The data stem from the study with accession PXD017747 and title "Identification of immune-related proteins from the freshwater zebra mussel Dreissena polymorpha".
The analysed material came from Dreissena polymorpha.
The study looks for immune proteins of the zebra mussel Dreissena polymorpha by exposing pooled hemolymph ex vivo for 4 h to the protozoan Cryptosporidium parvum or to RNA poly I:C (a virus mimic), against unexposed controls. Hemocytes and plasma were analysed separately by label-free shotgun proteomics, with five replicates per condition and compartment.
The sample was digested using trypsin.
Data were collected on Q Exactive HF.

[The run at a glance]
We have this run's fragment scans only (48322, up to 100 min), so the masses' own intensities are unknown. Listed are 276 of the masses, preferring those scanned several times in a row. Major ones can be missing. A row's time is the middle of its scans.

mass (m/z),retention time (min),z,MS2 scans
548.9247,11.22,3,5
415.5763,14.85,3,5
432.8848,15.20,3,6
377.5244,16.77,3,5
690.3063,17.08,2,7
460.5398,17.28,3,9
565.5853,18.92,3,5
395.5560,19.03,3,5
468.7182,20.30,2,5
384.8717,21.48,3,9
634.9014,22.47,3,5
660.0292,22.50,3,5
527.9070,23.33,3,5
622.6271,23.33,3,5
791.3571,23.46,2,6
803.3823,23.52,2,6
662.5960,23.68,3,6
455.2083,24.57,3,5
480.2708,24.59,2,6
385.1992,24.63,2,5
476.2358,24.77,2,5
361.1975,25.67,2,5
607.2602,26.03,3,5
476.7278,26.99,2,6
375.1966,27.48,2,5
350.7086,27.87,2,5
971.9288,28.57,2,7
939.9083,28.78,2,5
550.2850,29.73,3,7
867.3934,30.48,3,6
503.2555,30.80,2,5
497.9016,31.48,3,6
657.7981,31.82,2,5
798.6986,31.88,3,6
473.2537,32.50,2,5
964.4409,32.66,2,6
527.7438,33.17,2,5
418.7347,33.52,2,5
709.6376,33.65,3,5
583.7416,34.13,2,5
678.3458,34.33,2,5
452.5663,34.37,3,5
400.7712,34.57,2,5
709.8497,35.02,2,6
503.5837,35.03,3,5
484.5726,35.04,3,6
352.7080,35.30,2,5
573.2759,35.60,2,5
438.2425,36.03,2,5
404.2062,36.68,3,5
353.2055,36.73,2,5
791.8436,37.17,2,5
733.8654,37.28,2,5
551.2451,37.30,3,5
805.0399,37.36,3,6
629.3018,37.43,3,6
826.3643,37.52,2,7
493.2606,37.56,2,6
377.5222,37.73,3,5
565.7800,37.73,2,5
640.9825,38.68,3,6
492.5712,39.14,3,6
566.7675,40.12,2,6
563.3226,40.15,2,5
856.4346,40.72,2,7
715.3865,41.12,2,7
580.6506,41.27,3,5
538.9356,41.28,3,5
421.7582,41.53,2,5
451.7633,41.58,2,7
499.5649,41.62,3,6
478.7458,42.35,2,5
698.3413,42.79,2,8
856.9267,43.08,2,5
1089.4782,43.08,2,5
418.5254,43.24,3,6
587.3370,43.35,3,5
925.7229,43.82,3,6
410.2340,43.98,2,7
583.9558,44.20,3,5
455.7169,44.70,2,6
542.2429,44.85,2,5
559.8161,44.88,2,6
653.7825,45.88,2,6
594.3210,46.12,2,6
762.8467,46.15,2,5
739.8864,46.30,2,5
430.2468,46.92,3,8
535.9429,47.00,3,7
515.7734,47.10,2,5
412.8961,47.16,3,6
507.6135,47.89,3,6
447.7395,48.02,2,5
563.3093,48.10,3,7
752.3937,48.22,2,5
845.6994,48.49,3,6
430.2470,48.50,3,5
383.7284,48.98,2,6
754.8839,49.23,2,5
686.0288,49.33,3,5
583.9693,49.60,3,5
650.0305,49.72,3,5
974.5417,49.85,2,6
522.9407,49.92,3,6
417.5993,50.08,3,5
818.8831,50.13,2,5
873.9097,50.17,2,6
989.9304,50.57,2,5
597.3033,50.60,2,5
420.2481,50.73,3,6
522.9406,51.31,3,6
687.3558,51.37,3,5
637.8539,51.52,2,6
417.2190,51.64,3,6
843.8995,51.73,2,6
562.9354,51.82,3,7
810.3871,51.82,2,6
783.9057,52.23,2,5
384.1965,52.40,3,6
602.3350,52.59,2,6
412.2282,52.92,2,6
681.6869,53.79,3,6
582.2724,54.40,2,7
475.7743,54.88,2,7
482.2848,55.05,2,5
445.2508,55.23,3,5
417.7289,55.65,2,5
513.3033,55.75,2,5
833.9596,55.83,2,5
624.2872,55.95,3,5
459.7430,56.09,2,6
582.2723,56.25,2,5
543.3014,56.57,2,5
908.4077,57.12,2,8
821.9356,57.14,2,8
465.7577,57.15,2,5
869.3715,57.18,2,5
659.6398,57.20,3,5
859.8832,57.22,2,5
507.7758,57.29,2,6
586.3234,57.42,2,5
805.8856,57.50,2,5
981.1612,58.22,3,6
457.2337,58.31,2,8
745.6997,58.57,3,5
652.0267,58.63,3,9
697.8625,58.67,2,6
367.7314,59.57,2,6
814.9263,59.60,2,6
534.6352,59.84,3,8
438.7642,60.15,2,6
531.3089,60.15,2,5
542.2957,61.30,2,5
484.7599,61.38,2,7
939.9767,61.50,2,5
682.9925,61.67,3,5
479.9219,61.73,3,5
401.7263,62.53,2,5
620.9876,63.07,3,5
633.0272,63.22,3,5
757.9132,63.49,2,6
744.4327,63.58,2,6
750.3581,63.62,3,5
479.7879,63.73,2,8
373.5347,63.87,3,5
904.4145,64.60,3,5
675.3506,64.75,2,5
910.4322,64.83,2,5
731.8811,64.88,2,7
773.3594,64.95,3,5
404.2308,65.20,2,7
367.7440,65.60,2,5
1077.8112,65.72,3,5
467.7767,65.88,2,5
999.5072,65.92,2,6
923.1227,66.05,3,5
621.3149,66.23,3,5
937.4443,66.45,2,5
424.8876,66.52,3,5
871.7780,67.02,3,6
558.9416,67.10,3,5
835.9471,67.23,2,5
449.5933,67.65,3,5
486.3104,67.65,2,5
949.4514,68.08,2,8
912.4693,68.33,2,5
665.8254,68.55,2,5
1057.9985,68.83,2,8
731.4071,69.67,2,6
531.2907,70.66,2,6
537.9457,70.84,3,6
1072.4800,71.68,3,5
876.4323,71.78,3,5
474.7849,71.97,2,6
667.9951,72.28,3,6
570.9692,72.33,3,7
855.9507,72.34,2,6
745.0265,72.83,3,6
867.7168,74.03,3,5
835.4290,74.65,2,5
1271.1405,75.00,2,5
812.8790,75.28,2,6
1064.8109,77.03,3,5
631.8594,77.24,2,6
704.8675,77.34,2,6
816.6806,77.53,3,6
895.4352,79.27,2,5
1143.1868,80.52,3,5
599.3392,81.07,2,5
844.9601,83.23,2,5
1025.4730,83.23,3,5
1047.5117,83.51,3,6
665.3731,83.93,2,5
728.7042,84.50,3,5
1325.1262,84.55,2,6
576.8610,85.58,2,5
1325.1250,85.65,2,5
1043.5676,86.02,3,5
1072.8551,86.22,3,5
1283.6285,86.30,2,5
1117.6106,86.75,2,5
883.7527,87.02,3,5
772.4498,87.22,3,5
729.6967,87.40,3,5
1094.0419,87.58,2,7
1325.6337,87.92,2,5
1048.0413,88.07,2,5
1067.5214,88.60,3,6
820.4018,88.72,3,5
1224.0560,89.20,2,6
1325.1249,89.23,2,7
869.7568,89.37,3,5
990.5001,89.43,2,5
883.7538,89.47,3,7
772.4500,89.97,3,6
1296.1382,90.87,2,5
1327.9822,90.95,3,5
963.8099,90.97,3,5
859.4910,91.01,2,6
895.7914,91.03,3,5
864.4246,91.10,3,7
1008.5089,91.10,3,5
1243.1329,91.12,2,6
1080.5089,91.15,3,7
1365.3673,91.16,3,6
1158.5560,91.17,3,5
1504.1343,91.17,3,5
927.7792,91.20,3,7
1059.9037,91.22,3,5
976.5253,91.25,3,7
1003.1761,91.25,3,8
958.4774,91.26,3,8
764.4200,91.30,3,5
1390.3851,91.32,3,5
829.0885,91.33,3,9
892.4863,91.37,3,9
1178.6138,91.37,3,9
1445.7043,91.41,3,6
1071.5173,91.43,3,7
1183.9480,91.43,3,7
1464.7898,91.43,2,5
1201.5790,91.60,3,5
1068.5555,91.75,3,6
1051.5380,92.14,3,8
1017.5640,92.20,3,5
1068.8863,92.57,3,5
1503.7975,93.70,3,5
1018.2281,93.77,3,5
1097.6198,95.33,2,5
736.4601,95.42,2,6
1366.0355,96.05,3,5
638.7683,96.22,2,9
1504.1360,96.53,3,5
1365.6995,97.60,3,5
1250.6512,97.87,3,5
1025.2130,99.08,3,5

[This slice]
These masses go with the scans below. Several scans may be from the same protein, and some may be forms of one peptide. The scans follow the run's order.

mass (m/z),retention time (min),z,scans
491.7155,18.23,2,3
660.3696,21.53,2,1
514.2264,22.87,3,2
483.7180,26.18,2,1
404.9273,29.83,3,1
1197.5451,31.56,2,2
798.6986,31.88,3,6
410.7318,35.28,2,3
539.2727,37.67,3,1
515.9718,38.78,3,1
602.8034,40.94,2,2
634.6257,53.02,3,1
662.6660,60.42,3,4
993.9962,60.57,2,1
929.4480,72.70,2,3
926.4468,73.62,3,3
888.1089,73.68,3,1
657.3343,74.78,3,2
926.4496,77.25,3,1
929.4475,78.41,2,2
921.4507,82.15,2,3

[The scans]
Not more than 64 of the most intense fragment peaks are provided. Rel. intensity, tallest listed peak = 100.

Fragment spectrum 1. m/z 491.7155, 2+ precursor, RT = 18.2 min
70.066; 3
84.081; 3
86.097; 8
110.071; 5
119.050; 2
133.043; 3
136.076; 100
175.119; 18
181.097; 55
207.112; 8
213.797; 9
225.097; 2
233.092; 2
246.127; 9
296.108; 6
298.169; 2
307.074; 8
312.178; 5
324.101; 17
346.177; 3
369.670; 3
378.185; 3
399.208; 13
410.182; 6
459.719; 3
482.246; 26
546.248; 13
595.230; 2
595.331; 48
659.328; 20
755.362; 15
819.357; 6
Peak annotations:
175.12  y1+
312.18  y2+
399.21  y3+
546.25  y4+
659.33  y5+
819.36  y6+
410.18  y6++
324.10  b2+
482.25  y4-CH4SO+
595.33  y5-CH4SO+
755.36  y6-CH4SO+
378.19  y6-CH4SO++
296.11  a2+
225.10  int SH
86.10  imm L/I
110.07  imm H
133.04  imm C(cam)
136.08  imm Y
Peptide: YC[+57.0215]LM[+15.9949]SHR - 99%

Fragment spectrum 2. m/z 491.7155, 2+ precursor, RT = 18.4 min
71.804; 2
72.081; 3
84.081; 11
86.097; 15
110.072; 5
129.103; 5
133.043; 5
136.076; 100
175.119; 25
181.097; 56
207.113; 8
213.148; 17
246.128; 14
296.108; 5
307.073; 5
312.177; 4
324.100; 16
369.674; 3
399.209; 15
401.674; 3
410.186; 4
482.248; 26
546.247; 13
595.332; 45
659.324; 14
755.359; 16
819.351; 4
The same precursor as scan 1 and at about the same time. Recurring here: that scan's b2+, y1+, y2+, y3+, y4+, y5+, y6+ and y6++.
Peak annotations:
175.12  y1+
312.18  y2+
399.21  y3+
546.25  y4+
659.32  y5+
819.35  y6+
410.19  y6++
324.10  b2+
482.25  y4-CH4SO+
595.33  y5-CH4SO+
755.36  y6-CH4SO+
401.67  y6-NH3++
296.11  a2+
86.10  imm L/I
110.07  imm H
133.04  imm C(cam)
136.08  imm Y
Peptide: YC[+57.0215]LM[+15.9949]SHR - 99%

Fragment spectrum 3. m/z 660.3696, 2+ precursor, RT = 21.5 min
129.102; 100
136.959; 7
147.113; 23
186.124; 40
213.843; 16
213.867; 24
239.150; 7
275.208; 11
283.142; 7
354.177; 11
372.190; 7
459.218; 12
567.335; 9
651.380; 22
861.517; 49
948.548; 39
Peak annotations:
147.11  y1+
275.21  y2+
651.38  y5+
861.52  y7+
948.55  y8+
567.34  y10++
372.19  b4+
459.22  b5+
129.10  y1-H2O+
354.18  b4-H2O+
186.12  int GK
Peptide: ADGKSPITFQKK - 99%

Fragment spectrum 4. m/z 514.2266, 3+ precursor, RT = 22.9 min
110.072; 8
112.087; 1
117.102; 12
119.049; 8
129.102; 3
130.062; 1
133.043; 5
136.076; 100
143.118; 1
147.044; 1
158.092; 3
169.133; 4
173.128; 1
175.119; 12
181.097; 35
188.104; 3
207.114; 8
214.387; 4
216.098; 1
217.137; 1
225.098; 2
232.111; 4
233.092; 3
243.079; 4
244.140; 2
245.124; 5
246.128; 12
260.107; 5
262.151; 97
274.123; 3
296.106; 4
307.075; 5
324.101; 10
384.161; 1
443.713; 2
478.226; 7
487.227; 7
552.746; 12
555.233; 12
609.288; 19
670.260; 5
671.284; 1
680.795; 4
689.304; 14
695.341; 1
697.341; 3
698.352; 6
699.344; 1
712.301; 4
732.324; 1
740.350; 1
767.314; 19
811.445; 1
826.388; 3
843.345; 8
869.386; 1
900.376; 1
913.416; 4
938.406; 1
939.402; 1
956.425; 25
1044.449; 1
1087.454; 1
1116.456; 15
Compared with scan 1, this peptide measures about 558.24 Da heavier. The peaks in common include scan 1's b2+ and y1+. Moved by the same mass, divided by the ion's charge: scan 1's y6++ to 689.30 (y11++ here).
Peak annotations:
175.12  y1+
262.15  y2+
478.23  y4+
443.71  y7++
487.23  y8++
552.75  y9++
609.29  y10++
689.30  y11++
324.10  b2+
158.09  y1-NH3+
244.14  y2-H2O+
245.12  y2-NH3+
732.32  y6-NH3+
869.39  y7-NH3+
956.43  y8-NH3+
1087.45  y9-NH3+
680.80  y11-NH3++
296.11  a2+
225.10  int SH
246.13  int C[+57.0215]L-CO
274.12  int C[+57.0215]L
110.07  imm H
112.09  imm R-NH3
133.04  imm C(cam)
136.08  imm Y
Peptide: YC[+57.0215]LMSHRDTDSR - 99%

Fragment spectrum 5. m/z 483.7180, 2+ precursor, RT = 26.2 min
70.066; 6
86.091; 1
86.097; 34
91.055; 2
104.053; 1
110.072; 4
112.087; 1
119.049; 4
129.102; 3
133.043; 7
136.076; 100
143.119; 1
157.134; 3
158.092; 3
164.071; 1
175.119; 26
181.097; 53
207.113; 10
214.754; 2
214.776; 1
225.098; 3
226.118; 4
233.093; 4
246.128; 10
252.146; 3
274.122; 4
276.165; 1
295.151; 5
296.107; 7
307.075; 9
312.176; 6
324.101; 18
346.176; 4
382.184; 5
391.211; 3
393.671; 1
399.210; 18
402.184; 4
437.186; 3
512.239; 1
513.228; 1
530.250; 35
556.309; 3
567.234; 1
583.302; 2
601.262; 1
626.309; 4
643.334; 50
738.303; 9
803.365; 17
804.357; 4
Compared with scan 1, the neutral mass is about 16.00 Da lighter. The peaks in common include scan 1's b2+, y1+, y2+ and y3+. Moved by the same mass, divided by the ion's charge: that scan's y4+ to 530.25, y5+ to 643.33, y6+ to 803.37, y6++ to 402.18.
Peak annotations:
175.12  y1+
312.18  y2+
399.21  y3+
530.25  y4+
643.33  y5+
803.37  y6+
402.18  y6++
324.10  b2+
437.19  b3+
158.09  y1-NH3+
295.15  y2-NH3+
382.18  y3-NH3+
512.24  y4-H2O+
513.23  y4-NH3+
626.31  y5-NH3+
393.67  y6-NH3++
296.11  a2+
225.10  int SH
246.13  int C[+57.0215]L-CO
274.12  int C[+57.0215]L
86.10  imm L/I
104.05  imm M
110.07  imm H
112.09  imm R-NH3
133.04  imm C(cam)
136.08  imm Y
Peptide: YC[+57.0215]LMSHR - 99%

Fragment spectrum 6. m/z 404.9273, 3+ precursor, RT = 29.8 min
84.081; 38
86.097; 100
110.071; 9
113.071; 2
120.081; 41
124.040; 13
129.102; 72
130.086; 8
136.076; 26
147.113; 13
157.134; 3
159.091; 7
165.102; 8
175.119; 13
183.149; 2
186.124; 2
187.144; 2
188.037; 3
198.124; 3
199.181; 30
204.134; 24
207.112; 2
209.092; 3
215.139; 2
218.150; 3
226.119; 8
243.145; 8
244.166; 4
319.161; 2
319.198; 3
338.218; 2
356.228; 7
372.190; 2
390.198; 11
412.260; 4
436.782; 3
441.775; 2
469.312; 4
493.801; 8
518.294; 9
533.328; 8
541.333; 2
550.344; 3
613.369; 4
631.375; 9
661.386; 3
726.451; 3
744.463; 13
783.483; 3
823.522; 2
Peak annotations:
147.11  y1+
204.13  y2+
319.16  y3+
390.20  y4+
518.29  y5+
631.38  y6+
744.46  y7+
436.78  y8++
493.80  y9++
550.34  y10++
469.31  b4+
129.10  y1-H2O+
130.09  y1-NH3+
186.12  y2-H2O+
372.19  y4-H2O+
613.37  y6-H2O+
726.45  y7-H2O+
541.33  y10-H2O++
199.18  a2+
243.15  int NK
356.23  int INK
84.08  imm K-NH3
86.10  imm L/I
Peptide: LINKLLKADGK - 99%

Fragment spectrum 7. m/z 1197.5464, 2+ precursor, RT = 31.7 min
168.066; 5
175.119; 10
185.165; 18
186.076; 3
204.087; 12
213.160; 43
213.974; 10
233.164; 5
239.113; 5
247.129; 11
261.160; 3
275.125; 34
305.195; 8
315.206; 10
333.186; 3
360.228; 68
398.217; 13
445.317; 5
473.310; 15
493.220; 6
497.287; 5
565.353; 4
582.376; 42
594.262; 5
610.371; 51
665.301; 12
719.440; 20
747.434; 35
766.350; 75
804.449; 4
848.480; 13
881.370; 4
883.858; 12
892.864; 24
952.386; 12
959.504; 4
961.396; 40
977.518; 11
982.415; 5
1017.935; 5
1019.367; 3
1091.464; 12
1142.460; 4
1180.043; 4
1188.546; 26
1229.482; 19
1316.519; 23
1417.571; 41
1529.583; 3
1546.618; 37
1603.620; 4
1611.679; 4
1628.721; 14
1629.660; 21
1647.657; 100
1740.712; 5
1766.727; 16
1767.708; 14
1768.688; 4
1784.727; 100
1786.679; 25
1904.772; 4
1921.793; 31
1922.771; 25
Peak annotations:
175.12  y1+
333.19  y3+
493.22  y4+
594.26  y5+
665.30  y6+
766.35  y7+
881.37  y8+
982.42  y9+
1142.46  y10+
1229.48  y11+
1316.52  y12+
1417.57  y13+
1546.62  y14+
1647.66  y15+
1784.73  y16+
892.86  y16++
1921.79  y17+
961.40  y17++
1017.94  y18++
1091.46  y19++
213.16  b2+
360.23  b3+
473.31  b4+
610.37  b5+
747.43  b6+
848.48  b7+
977.52  b8+
1628.72  b14+
1529.58  y14-NH3+
1629.66  y15-H2O+
1766.73  y16-H2O+
1767.71  y16-NH3+
883.86  y16-H2O++
1904.77  y17-NH3+
952.39  y17-H2O++
959.50  b8-H2O+
185.17  a2+
445.32  a4+
582.38  a5+
719.44  a6+
1188.55  p-H2O++
233.16  int IF-CO
239.11  int HT
247.13  int HH-CO
261.16  int IF
275.13  int HH
398.22  int FIH
Peptide: VIFIHHTETSSC[+57.0215]TDTATC[+57.0215]SAR - 99%

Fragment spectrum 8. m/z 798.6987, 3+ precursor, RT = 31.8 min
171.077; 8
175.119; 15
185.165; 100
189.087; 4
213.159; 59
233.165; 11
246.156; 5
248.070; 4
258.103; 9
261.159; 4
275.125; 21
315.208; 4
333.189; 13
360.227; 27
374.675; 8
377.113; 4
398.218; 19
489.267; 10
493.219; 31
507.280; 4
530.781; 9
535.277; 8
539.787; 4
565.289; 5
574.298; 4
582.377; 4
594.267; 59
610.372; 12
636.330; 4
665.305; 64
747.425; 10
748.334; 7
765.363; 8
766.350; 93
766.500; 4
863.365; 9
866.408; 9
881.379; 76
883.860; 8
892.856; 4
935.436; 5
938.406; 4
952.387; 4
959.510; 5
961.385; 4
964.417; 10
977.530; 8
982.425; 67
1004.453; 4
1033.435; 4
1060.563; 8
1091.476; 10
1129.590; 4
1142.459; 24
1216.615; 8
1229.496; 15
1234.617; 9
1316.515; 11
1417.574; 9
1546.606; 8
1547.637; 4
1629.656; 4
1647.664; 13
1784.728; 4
Same neutral mass as scan 7, in a different charge state and at about the same time. Recurring here: that scan's y12+, y13+, y14+, y15+, y16+, y16++, y17++ and y19++.
Peak annotations:
175.12  y1+
246.16  y2+
333.19  y3+
493.22  y4+
594.27  y5+
665.31  y6+
766.35  y7+
881.38  y8+
982.43  y9+
1142.46  y10+
1229.50  y11+
1316.52  y12+
1417.57  y13+
1546.61  y14+
1647.66  y15+
1784.73  y16+
892.86  y16++
961.39  y17++
1091.48  y19++
213.16  b2+
360.23  b3+
610.37  b5+
747.43  b6+
977.53  b8+
489.27  b8++
539.79  b9++
748.33  y7-H2O+
374.68  y7-H2O++
863.37  y8-H2O+
964.42  y9-H2O+
1629.66  y15-H2O+
883.86  y16-H2O++
952.39  y17-H2O++
959.51  b8-H2O+
1060.56  b9-H2O+
530.78  b9-H2O++
574.30  b10-H2O++
1234.62  b11-H2O+
185.17  a2+
582.38  a5+
171.08  int TS-H2O
189.09  int TS
233.17  int IF-CO
248.07  int SC[+57.0215]
261.16  int IF
275.13  int HH
377.11  int C[+57.0215]TD
398.22  int FIH
535.28  int FIHH
Peptide: VIFIHHTETSSC[+57.0215]TDTATC[+57.0215]SAR - 99%

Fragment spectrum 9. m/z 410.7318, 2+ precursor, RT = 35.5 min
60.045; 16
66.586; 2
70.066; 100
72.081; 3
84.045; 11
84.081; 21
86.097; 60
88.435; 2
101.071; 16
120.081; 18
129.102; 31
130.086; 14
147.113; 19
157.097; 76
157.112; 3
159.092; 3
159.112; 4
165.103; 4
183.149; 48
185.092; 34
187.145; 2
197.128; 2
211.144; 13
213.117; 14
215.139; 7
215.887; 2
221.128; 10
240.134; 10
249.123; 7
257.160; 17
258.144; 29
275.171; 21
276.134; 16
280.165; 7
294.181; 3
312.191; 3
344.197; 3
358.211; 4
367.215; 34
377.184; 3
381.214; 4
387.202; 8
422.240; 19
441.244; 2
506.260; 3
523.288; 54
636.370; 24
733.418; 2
Peak annotations:
147.11  y1+
275.17  y2+
422.24  y3+
523.29  y4+
636.37  y5+
733.42  y6+
367.22  y6++
185.09  b2+
129.10  y1-H2O+
130.09  y1-NH3+
257.16  y2-H2O+
258.14  y2-NH3+
506.26  y4-NH3+
358.21  y6-H2O++
280.17  b3-H2O+
381.21  b4-H2O+
60.05  a1+
157.10  a2+
183.15  int PI-CO
187.15  int IT-CO
197.13  int IT-H2O
211.14  int PI
215.14  int IT
221.13  int TF-CO
249.12  int TF
276.13  int FQ
294.18  int PIT-H2O
312.19  int PIT
377.18  int TFQ
70.07  imm P
84.05  imm Q-NH3
84.08  imm K-NH3
86.10  imm L/I
101.07  imm Q
120.08  imm F
Peptide: SPITFQK - 99%

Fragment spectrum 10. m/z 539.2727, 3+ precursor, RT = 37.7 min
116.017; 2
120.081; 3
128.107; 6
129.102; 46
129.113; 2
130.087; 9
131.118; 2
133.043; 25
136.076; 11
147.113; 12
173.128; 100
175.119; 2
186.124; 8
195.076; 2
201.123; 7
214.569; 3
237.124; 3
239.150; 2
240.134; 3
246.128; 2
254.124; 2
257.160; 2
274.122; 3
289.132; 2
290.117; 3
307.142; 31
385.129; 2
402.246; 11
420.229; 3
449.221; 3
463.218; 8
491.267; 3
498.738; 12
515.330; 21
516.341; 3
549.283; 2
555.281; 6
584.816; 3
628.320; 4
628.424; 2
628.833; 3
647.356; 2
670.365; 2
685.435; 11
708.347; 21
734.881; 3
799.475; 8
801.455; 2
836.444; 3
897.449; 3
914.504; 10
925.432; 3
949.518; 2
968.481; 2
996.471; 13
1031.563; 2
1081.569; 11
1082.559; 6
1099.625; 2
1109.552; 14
Peak annotations:
147.11  y1+
307.14  y2+
420.23  y3+
491.27  y4+
647.36  y6+
1031.56  y9+
584.82  y10++
628.32  y11++
708.35  y12++
201.12  b2+
129.10  y1-H2O+
130.09  y1-NH3+
289.13  y2-H2O+
290.12  y2-NH3+
173.13  a2+
246.13  int IC[+57.0215]-CO
274.12  int IC[+57.0215]
385.13  int C[+57.0215]SH
129.11  imm R
133.04  imm C(cam)
Peptide: SIC[+57.0215]SHLRDGVALC[+57.0215]K - 99%

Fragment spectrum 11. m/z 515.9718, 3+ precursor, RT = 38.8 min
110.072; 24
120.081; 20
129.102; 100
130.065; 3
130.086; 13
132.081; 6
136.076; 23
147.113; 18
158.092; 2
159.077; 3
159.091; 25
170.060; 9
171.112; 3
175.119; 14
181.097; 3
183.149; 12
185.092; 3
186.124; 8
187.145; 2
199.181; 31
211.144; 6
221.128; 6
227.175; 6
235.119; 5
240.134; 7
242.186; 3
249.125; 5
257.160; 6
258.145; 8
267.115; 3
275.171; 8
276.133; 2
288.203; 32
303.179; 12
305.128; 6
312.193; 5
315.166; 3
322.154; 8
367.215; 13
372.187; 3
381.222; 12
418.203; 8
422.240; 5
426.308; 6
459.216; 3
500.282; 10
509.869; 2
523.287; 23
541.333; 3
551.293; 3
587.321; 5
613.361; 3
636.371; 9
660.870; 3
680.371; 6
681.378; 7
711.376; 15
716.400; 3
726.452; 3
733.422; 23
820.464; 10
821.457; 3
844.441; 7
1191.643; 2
Compared with scan 9, the neutral mass is about 725.44 Da heavier. Shared peaks include that scan's y1+, y2+, y3+, y4+, y5+, y6+ and y6++.
Peak annotations:
147.11  y1+
275.17  y2+
422.24  y3+
523.29  y4+
636.37  y5+
733.42  y6+
367.22  y6++
820.46  y7+
1191.64  y11+
227.18  b2+
426.31  b4+
541.33  b5+
726.45  b7+
129.10  y1-H2O+
130.09  y1-NH3+
257.16  y2-H2O+
258.15  y2-NH3+
716.40  y6-NH3+
587.32  y11-H2O++
199.18  a2+
312.19  int PIT
315.17  int KAD
372.19  int KADG
120.08  imm F
Peptide: LLKADGKSPITFQK - 99%

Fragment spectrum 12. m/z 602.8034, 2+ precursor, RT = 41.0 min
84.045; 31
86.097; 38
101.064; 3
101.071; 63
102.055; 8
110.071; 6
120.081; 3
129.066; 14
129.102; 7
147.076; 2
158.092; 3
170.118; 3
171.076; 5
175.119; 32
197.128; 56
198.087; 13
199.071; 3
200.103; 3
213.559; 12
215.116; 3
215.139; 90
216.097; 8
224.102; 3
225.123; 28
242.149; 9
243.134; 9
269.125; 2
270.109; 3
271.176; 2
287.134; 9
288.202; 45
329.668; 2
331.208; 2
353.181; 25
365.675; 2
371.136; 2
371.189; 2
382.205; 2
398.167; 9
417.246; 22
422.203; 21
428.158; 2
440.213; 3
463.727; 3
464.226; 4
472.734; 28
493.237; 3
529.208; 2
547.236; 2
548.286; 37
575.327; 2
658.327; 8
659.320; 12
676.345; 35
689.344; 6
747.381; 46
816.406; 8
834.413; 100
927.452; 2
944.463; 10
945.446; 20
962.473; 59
Peak annotations:
175.12  y1+
288.20  y2+
417.25  y3+
548.29  y4+
676.35  y5+
747.38  y6+
834.41  y7+
962.47  y8+
243.13  b2+
371.19  b3+
158.09  y1-NH3+
271.18  y2-NH3+
659.32  y5-NH3+
329.67  y5-H2O++
816.41  y7-H2O+
944.46  y8-H2O+
945.45  y8-NH3+
472.73  y8-H2O++
225.12  b2-H2O+
353.18  b3-H2O+
440.21  b4-H2O+
102.06  a1+
215.14  a2+
198.09  int QS-H2O
200.10  int AQ
216.10  int QS
242.15  int IQ
269.13  int QSA-H2O
287.13  int QSA
84.05  imm E-H2O
86.10  imm L/I
101.07  imm Q
Peptide: EIQSAQMEIR - 99%

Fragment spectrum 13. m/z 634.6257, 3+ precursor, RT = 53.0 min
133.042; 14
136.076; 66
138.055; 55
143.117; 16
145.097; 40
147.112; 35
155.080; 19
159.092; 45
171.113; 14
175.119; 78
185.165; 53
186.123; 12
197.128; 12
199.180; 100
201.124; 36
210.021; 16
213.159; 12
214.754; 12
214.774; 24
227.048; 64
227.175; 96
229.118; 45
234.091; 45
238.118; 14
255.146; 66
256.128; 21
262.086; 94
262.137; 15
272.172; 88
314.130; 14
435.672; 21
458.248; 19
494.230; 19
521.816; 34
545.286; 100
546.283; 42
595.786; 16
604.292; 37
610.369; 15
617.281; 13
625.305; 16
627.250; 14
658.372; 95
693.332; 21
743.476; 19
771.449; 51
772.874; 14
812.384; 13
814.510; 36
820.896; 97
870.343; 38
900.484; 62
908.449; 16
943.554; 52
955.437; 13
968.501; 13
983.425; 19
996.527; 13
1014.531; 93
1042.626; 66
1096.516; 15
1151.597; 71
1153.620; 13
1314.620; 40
Peak annotations:
175.12  y1+
272.17  y2+
458.25  y3+
545.29  y4+
658.37  y5+
771.45  y6+
900.48  y7+
1014.53  y8+
1151.60  y9+
1314.62  y10+
693.33  y11++
820.90  y14++
262.09  b2+
255.15  y2-NH3+
996.53  y8-H2O+
812.38  y14-NH3++
435.67  b8-H2O++
234.09  a2+
155.08  int PG
199.18  int II-CO
201.12  int IS
227.18  int II
238.12  int PGT-H2O
256.13  int PGT
133.04  imm C(cam)
159.09  imm W
Peptide: TC[+57.0215]PGTAM[+31.9898]HNEIISWPR - 85%

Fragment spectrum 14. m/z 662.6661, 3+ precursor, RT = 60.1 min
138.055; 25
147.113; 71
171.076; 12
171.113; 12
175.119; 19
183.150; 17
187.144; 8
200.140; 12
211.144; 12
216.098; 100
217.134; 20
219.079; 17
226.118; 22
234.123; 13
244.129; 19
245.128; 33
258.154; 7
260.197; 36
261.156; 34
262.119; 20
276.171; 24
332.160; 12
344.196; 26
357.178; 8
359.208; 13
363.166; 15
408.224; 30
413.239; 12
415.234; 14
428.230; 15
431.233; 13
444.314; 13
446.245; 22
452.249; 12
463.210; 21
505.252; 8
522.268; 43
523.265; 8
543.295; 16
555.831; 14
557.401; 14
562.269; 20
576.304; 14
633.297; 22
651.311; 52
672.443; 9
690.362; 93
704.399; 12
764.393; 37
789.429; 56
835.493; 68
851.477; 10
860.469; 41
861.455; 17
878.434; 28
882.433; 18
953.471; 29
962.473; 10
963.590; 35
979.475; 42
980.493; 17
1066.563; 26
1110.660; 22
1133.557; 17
Peak annotations:
147.11  y1+
261.16  y2+
408.22  y3+
522.27  y4+
651.31  y5+
764.39  y6+
878.43  y7+
979.48  y8+
359.21  b3+
446.25  b4+
543.30  b5+
690.36  b6+
789.43  b7+
860.47  b8+
244.13  y2-NH3+
633.30  y5-H2O+
1133.56  y10-CH4SO+
211.14  b2-NH3+
428.23  b4-H2O+
171.11  int VA
216.10  int TN
217.13  int PF-CO
219.08  int MS
234.12  int NF-CO
245.13  int PF
262.12  int NF
332.16  int SPF
344.20  int PFV
357.18  int NIE
415.23  int PFVA
562.27  int PFVAM[+15.9949]
Peptide: KVMSPFVAM[+15.9949]TNIENFNK - 99%

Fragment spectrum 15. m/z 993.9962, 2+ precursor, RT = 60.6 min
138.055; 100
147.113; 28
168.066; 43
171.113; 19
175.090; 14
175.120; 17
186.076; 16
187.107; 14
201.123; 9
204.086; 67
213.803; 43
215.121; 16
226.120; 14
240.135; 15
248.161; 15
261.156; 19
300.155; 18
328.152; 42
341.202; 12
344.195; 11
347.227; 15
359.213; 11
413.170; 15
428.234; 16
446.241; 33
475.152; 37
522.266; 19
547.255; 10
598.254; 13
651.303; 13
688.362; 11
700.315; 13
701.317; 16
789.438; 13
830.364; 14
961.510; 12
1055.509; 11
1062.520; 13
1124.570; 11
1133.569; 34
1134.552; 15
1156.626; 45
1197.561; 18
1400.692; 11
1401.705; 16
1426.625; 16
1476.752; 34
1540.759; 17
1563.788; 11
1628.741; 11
Peak annotations:
147.11  y1+
261.16  y2+
522.27  y4+
651.30  y5+
1197.56  y10+
1540.76  y13+
359.21  b3+
446.24  b4+
789.44  b7+
1062.52  y9-CH4SO+
1476.75  y13-CH4SO+
1563.79  y14-CH4SO+
341.20  b3-H2O+
428.23  b4-H2O+
Peptide: KVMSPFVAM[+15.9949]TNIENFNK with an M+1 precursor - 90%

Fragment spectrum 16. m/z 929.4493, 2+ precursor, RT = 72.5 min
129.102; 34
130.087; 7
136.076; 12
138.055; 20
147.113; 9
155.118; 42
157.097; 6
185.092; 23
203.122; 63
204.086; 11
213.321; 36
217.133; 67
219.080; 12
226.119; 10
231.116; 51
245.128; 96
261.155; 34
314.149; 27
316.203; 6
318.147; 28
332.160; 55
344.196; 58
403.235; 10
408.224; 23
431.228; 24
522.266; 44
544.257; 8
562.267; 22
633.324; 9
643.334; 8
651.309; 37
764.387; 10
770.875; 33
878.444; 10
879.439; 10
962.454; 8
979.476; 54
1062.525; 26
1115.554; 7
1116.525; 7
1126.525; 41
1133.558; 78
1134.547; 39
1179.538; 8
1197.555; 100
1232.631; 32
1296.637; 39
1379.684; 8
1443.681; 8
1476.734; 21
Relative to scan 14, this peptide measures about 128.09 Da lighter. Recurring here: that scan's y1+, y2+, y3+, y4+, y5+, y6+, y7+ and y8+. Shifted by that mass: scan 14's b3+ to 231.12 (b2+ here), b4+ to 318.15 (b3+ here), b6+ to 562.27 (b5+ here).
Peak annotations:
147.11  y1+
261.16  y2+
408.22  y3+
522.27  y4+
651.31  y5+
764.39  y6+
878.44  y7+
979.48  y8+
1126.53  y9+
1197.56  y10+
1296.64  y11+
1443.68  y12+
770.88  y13++
231.12  b2+
318.15  b3+
562.27  b5+
129.10  y1-H2O+
130.09  y1-NH3+
1062.53  y9-CH4SO+
1133.56  y10-CH4SO+
1179.54  y10-H2O+
1232.63  y11-CH4SO+
1379.68  y12-CH4SO+
544.26  b5-H2O+
643.33  b6-H2O+
962.45  b9-H2O+
203.12  a2+
157.10  int SP-CO
185.09  int SP
217.13  int PF-CO
219.08  int MS
245.13  int PF
314.15  int SPF-H2O
332.16  int SPF
344.20  int PFV
431.23  int SPFV
Peptide: VMSPFVAM[+15.9949]TNIENFNK - 99%

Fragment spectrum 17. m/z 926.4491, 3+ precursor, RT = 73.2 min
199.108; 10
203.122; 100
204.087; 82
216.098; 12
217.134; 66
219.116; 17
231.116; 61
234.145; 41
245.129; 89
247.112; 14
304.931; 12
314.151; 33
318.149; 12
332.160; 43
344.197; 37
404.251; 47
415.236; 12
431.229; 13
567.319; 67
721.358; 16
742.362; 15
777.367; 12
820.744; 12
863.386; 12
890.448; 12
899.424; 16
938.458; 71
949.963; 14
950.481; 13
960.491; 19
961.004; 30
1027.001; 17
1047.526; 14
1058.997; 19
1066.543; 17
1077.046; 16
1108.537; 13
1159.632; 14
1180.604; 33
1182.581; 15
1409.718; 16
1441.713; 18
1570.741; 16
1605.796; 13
Against scan 16, the neutral mass is about 919.44 Da heavier. The peaks in common include scan 16's b2+ and b3+. Shifted by that mass: that scan's y1+ to 1066.54 (y10+ here), y2+ to 1180.60 (y11+ here), y4+ to 1441.71 (y13+ here), y5+ to 1570.74 (y14+ here).
Peak annotations:
234.15  y2+
404.25  y4+
567.32  y5+
938.46  y9+
1066.54  y10+
1180.60  y11+
1441.71  y13+
721.36  y13++
1570.74  y14+
949.96  y17++
1059.00  y19++
1108.54  y20++
231.12  b2+
318.15  b3+
777.37  y14-NH3++
890.45  y16-H2O++
1027.00  y19-CH4SO++
203.12  a2+
216.10  int TN
217.13  int PF-CO
245.13  int PF
314.15  int SPF-H2O
332.16  int SPF
344.20  int PFV
415.24  int PFVA
431.23  int SPFV
Peptide: VMSPFVAM[+15.9949]TNIENFNKGAQDYGLSK - 99%

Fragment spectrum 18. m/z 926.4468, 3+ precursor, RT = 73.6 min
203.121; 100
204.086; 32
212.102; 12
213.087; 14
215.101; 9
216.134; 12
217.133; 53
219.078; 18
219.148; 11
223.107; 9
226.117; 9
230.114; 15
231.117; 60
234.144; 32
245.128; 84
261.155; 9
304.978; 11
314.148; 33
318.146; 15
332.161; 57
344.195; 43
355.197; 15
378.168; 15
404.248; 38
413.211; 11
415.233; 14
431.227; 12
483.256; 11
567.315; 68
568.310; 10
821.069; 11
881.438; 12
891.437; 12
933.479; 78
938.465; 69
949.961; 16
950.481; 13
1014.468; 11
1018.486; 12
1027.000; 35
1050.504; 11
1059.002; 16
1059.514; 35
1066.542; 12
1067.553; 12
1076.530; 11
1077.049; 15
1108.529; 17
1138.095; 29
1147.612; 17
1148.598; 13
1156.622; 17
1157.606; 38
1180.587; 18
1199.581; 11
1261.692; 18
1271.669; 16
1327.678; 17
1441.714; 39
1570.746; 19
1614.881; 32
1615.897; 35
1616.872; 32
The same precursor as scan 17 and at about the same time. The peaks in common include scan 17's y9+, y10+, y11+, y13+, y14+, y17++, y19++ and y20++.
Peak annotations:
234.14  y2+
404.25  y4+
567.32  y5+
881.44  y8+
938.47  y9+
1066.54  y10+
1180.59  y11+
1327.68  y12+
1441.71  y13+
1570.75  y14+
949.96  y17++
1059.00  y19++
1108.53  y20++
231.12  b2+
318.15  b3+
216.13  y2-H2O+
1014.47  y18-H2O++
1027.00  y19-CH4SO++
1050.50  y19-NH3++
1076.53  y20-CH4SO++
203.12  a2+
314.15  int SPF-H2O
332.16  int SPF
344.20  int PFV
415.23  int PFVA
431.23  int SPFV
1067.55  y10+ isotope
Peptide: VMSPFVAM[+15.9949]TNIENFNKGAQDYGLSK - 99%

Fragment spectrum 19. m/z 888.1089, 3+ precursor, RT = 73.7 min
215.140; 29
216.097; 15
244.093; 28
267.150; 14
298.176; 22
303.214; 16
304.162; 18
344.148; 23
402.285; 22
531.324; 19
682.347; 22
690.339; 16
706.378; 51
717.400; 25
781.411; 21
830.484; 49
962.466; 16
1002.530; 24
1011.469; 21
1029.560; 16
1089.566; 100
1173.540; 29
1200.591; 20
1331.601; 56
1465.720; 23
Peak annotations:
303.21  y2+
402.29  y3+
531.32  y4+
717.40  y5+
830.48  y6+
1002.53  y8+
1089.57  y9+
1465.72  y12+
1200.59  y10-NH3+
216.10  int QS
244.09  int QD
Peptide: GAQDYGLSKEFTFQSGDLWEVRK with an M+1 precursor - 90%

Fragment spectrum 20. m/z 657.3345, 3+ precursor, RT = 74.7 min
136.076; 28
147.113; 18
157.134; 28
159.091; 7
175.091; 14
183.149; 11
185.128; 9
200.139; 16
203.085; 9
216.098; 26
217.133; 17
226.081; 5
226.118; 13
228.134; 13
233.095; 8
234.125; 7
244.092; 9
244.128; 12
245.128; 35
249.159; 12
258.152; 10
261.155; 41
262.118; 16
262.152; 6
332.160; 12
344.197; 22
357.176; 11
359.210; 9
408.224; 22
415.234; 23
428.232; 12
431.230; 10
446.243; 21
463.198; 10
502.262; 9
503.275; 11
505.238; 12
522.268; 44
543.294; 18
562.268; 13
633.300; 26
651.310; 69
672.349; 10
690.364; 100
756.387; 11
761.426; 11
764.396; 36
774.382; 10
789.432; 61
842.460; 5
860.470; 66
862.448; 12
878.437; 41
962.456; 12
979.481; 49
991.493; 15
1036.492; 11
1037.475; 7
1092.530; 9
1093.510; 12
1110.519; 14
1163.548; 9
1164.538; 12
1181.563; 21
Against scan 14, this peptide measures about 15.99 Da lighter. The peaks in common include that scan's y1+, y2+, y3+, y4+, y5+, y6+, y7+ and y8+.
Peak annotations:
147.11  y1+
261.16  y2+
408.22  y3+
522.27  y4+
651.31  y5+
764.40  y6+
878.44  y7+
979.48  y8+
1110.52  y9+
1181.56  y10+
359.21  b3+
446.24  b4+
543.29  b5+
690.36  b6+
789.43  b7+
860.47  b8+
244.13  y2-NH3+
505.24  y4-NH3+
633.30  y5-H2O+
962.46  y8-NH3+
1163.55  y10-H2O+
1164.54  y10-NH3+
428.23  b4-H2O+
672.35  b6-H2O+
842.46  b8-H2O+
175.09  int AM-CO
200.14  int NI-CO
203.09  int AM
216.10  int TN
217.13  int PF-CO
226.08  int EN-H2O
228.13  int NI
233.10  int MT
234.13  int NF-CO
244.09  int EN
245.13  int PF
262.12  int NF
332.16  int SPF
344.20  int PFV
357.18  int NIE
415.23  int PFVA
431.23  int SPFV
463.20  int MSPF
Peptide: KVMSPFVAMTNIENFNK - 99%

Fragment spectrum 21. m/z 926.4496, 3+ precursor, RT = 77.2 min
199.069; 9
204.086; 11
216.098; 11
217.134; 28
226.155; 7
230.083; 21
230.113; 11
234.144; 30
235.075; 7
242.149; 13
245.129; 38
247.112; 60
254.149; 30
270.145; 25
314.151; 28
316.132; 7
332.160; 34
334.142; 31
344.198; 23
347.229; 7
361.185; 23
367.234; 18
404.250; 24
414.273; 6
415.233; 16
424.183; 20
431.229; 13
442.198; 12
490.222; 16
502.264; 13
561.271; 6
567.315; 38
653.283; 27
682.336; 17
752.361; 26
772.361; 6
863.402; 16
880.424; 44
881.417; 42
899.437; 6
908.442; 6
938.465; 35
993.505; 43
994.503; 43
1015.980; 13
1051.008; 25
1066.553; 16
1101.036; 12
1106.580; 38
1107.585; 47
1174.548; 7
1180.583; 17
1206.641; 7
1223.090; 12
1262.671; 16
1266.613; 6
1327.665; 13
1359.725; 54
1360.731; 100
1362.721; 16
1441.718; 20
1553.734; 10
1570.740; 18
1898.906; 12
The same precursor as scan 17, but 4 min later. A modification may sit on another residue here, which would move the fragments between the two sites. Recurring here: that scan's y2+, y4+, y5+, y9+, y10+, y11+, y13+ and y14+.
Peak annotations:
234.14  y2+
347.23  y3+
404.25  y4+
567.32  y5+
682.34  y6+
938.47  y9+
1066.55  y10+
1180.58  y11+
1327.67  y12+
1441.72  y13+
1570.74  y14+
899.44  y16++
1898.91  y17+
1051.01  y19++
247.11  b2+
334.14  b3+
1553.73  y14-NH3+
270.15  b3-CH4SO+
316.13  b3-H2O+
314.15  int SPF-H2O
332.16  int SPF
344.20  int PFV
415.23  int PFVA
431.23  int SPFV
Peptide: VM[+15.9949]SPFVAMTNIENFNKGAQDYGLSK - 99%

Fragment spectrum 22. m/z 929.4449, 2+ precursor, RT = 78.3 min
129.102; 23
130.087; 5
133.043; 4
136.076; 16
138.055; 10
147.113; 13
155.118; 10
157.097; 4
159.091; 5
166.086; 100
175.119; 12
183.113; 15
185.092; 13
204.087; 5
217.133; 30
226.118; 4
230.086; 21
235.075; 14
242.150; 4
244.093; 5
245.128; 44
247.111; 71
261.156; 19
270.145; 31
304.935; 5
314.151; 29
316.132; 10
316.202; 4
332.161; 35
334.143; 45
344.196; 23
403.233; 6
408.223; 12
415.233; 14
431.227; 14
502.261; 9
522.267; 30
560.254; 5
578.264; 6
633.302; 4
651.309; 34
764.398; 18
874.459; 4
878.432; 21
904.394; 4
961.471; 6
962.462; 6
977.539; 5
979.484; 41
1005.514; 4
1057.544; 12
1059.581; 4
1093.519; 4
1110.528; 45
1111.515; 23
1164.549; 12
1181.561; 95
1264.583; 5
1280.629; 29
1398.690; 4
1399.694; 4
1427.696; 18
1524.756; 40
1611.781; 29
Same precursor as scan 16, but 6 min later. A modification may sit on another residue here, which would move the fragments between the two sites. The peaks in common include scan 16's y1+, y2+, y3+, y4+, y5+, y6+, y7+ and y8+.
Peak annotations:
147.11  y1+
261.16  y2+
408.22  y3+
522.27  y4+
651.31  y5+
764.40  y6+
878.43  y7+
979.48  y8+
1110.53  y9+
1181.56  y10+
1280.63  y11+
1427.70  y12+
1524.76  y13+
1611.78  y14+
247.11  b2+
334.14  b3+
578.26  b5+
129.10  y1-H2O+
130.09  y1-NH3+
633.30  y5-H2O+
961.47  y8-H2O+
183.11  b2-CH4SO+
270.15  b3-CH4SO+
316.13  b3-H2O+
560.25  b5-H2O+
157.10  int SP-CO
185.09  int SP
217.13  int PF-CO
235.08  int M[+15.9949]S
244.09  int EN
245.13  int PF
314.15  int SPF-H2O
332.16  int SPF
344.20  int PFV
415.23  int PFVA
431.23  int SPFV
Peptide: VM[+15.9949]SPFVAMTNIENFNK - 99%

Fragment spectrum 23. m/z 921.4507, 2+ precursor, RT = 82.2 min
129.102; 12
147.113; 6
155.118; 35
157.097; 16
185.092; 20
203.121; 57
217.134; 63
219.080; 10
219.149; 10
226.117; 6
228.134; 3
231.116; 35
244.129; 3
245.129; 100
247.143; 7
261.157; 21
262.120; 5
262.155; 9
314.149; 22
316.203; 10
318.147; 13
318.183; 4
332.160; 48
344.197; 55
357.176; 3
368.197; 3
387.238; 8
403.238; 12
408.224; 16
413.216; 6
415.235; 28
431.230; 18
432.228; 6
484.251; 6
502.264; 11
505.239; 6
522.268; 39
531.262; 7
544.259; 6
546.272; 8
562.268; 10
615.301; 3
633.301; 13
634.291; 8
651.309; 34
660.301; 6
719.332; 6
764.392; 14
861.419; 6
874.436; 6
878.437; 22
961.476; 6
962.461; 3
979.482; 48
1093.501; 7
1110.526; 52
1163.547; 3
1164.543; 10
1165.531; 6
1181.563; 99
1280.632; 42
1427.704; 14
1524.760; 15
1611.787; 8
Compared with scan 22, the neutral mass is about 15.99 Da lighter. The peaks in common include scan 22's y7+, y8+, y9+, y10+, y11+, y12+, y13+ and y14+. Moved by the same mass: that scan's b2+ to 231.12, b3+ to 318.15, b5+ to 562.27.
Peak annotations:
147.11  y1+
261.16  y2+
408.22  y3+
522.27  y4+
651.31  y5+
764.39  y6+
878.44  y7+
979.48  y8+
1110.53  y9+
1181.56  y10+
1280.63  y11+
1427.70  y12+
1524.76  y13+
1611.79  y14+
231.12  b2+
318.15  b3+
562.27  b5+
129.10  y1-H2O+
244.13  y2-NH3+
505.24  y4-NH3+
633.30  y5-H2O+
634.29  y5-NH3+
861.42  y7-NH3+
961.48  y8-H2O+
962.46  y8-NH3+
1093.50  y9-NH3+
1163.55  y10-H2O+
1164.54  y10-NH3+
544.26  b5-H2O+
203.12  a2+
157.10  int SP-CO
185.09  int SP
217.13  int PF-CO
219.08  int MS
219.15  int FV-CO
228.13  int NI
245.13  int PF
247.14  int FV
262.12  int NF
314.15  int SPF-H2O
318.18  int FVA
332.16  int SPF
344.20  int PFV
357.18  int NIE
415.24  int PFVA
431.23  int SPFV
546.27  int PFVAM
Peptide: VMSPFVAMTNIENFNK - 99%

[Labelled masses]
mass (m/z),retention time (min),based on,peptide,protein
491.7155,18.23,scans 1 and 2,YC[+57.0215]LM[+15.9949]SHR,Peptidoglycan-recognition protein (A0A9D4CSJ6)
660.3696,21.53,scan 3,ADGKSPITFQKK,Calponin-homology (CH) domain-containing protein (A0A9D4S1G5)
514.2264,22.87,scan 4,YC[+57.0215]LMSHRDTDSR,Peptidoglycan-recognition protein (A0A9D4CSJ6)
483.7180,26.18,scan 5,YC[+57.0215]LMSHR,Peptidoglycan-recognition protein (A0A9D4CSJ6)
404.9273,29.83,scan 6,LINKLLKADGK,Calponin-homology (CH) domain-containing protein (A0A9D4S1G5)
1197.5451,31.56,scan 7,VIFIHHTETSSC[+57.0215]TDTATC[+57.0215]SAR,Peptidoglycan-recognition protein (A0A9D4CSJ6)
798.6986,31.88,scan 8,VIFIHHTETSSC[+57.0215]TDTATC[+57.0215]SAR,Peptidoglycan-recognition protein (A0A9D4CSJ6)
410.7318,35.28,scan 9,SPITFQK,Calponin-homology (CH) domain-containing protein (A0A9D4S1G5)
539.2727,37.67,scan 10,SIC[+57.0215]SHLRDGVALC[+57.0215]K,Calponin-homology (CH) domain-containing protein (A0A9D4S1G5)
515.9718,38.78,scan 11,LLKADGKSPITFQK,Calponin-homology (CH) domain-containing protein (A0A9D4S1G5)
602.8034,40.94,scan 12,EIQSAQMEIR,Peptidoglycan-recognition protein (A0A9D4CSJ6)
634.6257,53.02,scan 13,TC[+57.0215]PGTAM[+31.9898]HNEIISWPR,Peptidoglycan-recognition protein (A0A9D4CSJ6)
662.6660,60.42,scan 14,KVMSPFVAM[+15.9949]TNIENFNK,Calponin-homology (CH) domain-containing protein (A0A9D4S1G5)
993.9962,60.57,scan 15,KVMSPFVAM[+15.9949]TNIENFNK with an M+1 precursor,Calponin-homology (CH) domain-containing protein (A0A9D4S1G5)
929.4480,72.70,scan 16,VMSPFVAM[+15.9949]TNIENFNK,Calponin-homology (CH) domain-containing protein (A0A9D4S1G5)
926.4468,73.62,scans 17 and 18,VMSPFVAM[+15.9949]TNIENFNKGAQDYGLSK,Calponin-homology (CH) domain-containing protein (A0A9D4S1G5)
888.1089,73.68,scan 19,GAQDYGLSKEFTFQSGDLWEVRK with an M+1 precursor,Calponin-homology (CH) domain-containing protein (A0A9D4S1G5)
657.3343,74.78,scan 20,KVMSPFVAMTNIENFNK,Calponin-homology (CH) domain-containing protein (A0A9D4S1G5)
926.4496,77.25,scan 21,VM[+15.9949]SPFVAMTNIENFNKGAQDYGLSK,Calponin-homology (CH) domain-containing protein (A0A9D4S1G5)
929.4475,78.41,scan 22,VM[+15.9949]SPFVAMTNIENFNK,Calponin-homology (CH) domain-containing protein (A0A9D4S1G5)
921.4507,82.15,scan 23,VMSPFVAMTNIENFNK,Calponin-homology (CH) domain-containing protein (A0A9D4S1G5)

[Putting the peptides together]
- Scans 1, 2, 4, 5, 7, 8, 12 and 13: 5 peptides of Peptidoglycan-recognition protein (DPMN_056893, A0A9D4CSJ6). These scans cover residues 50-70, 73-82 and 158-185 of its 190 residues.
- Scans 3, 6, 9, 10, 11, 14, 15, 16, 17, 18, 19, 20, 21, 22 and 23: 9 peptides of Calponin-homology (CH) domain-containing protein (DPMN_010357, A0A9D4S1G5). These scans cover residues 58-129 of its 166 residues.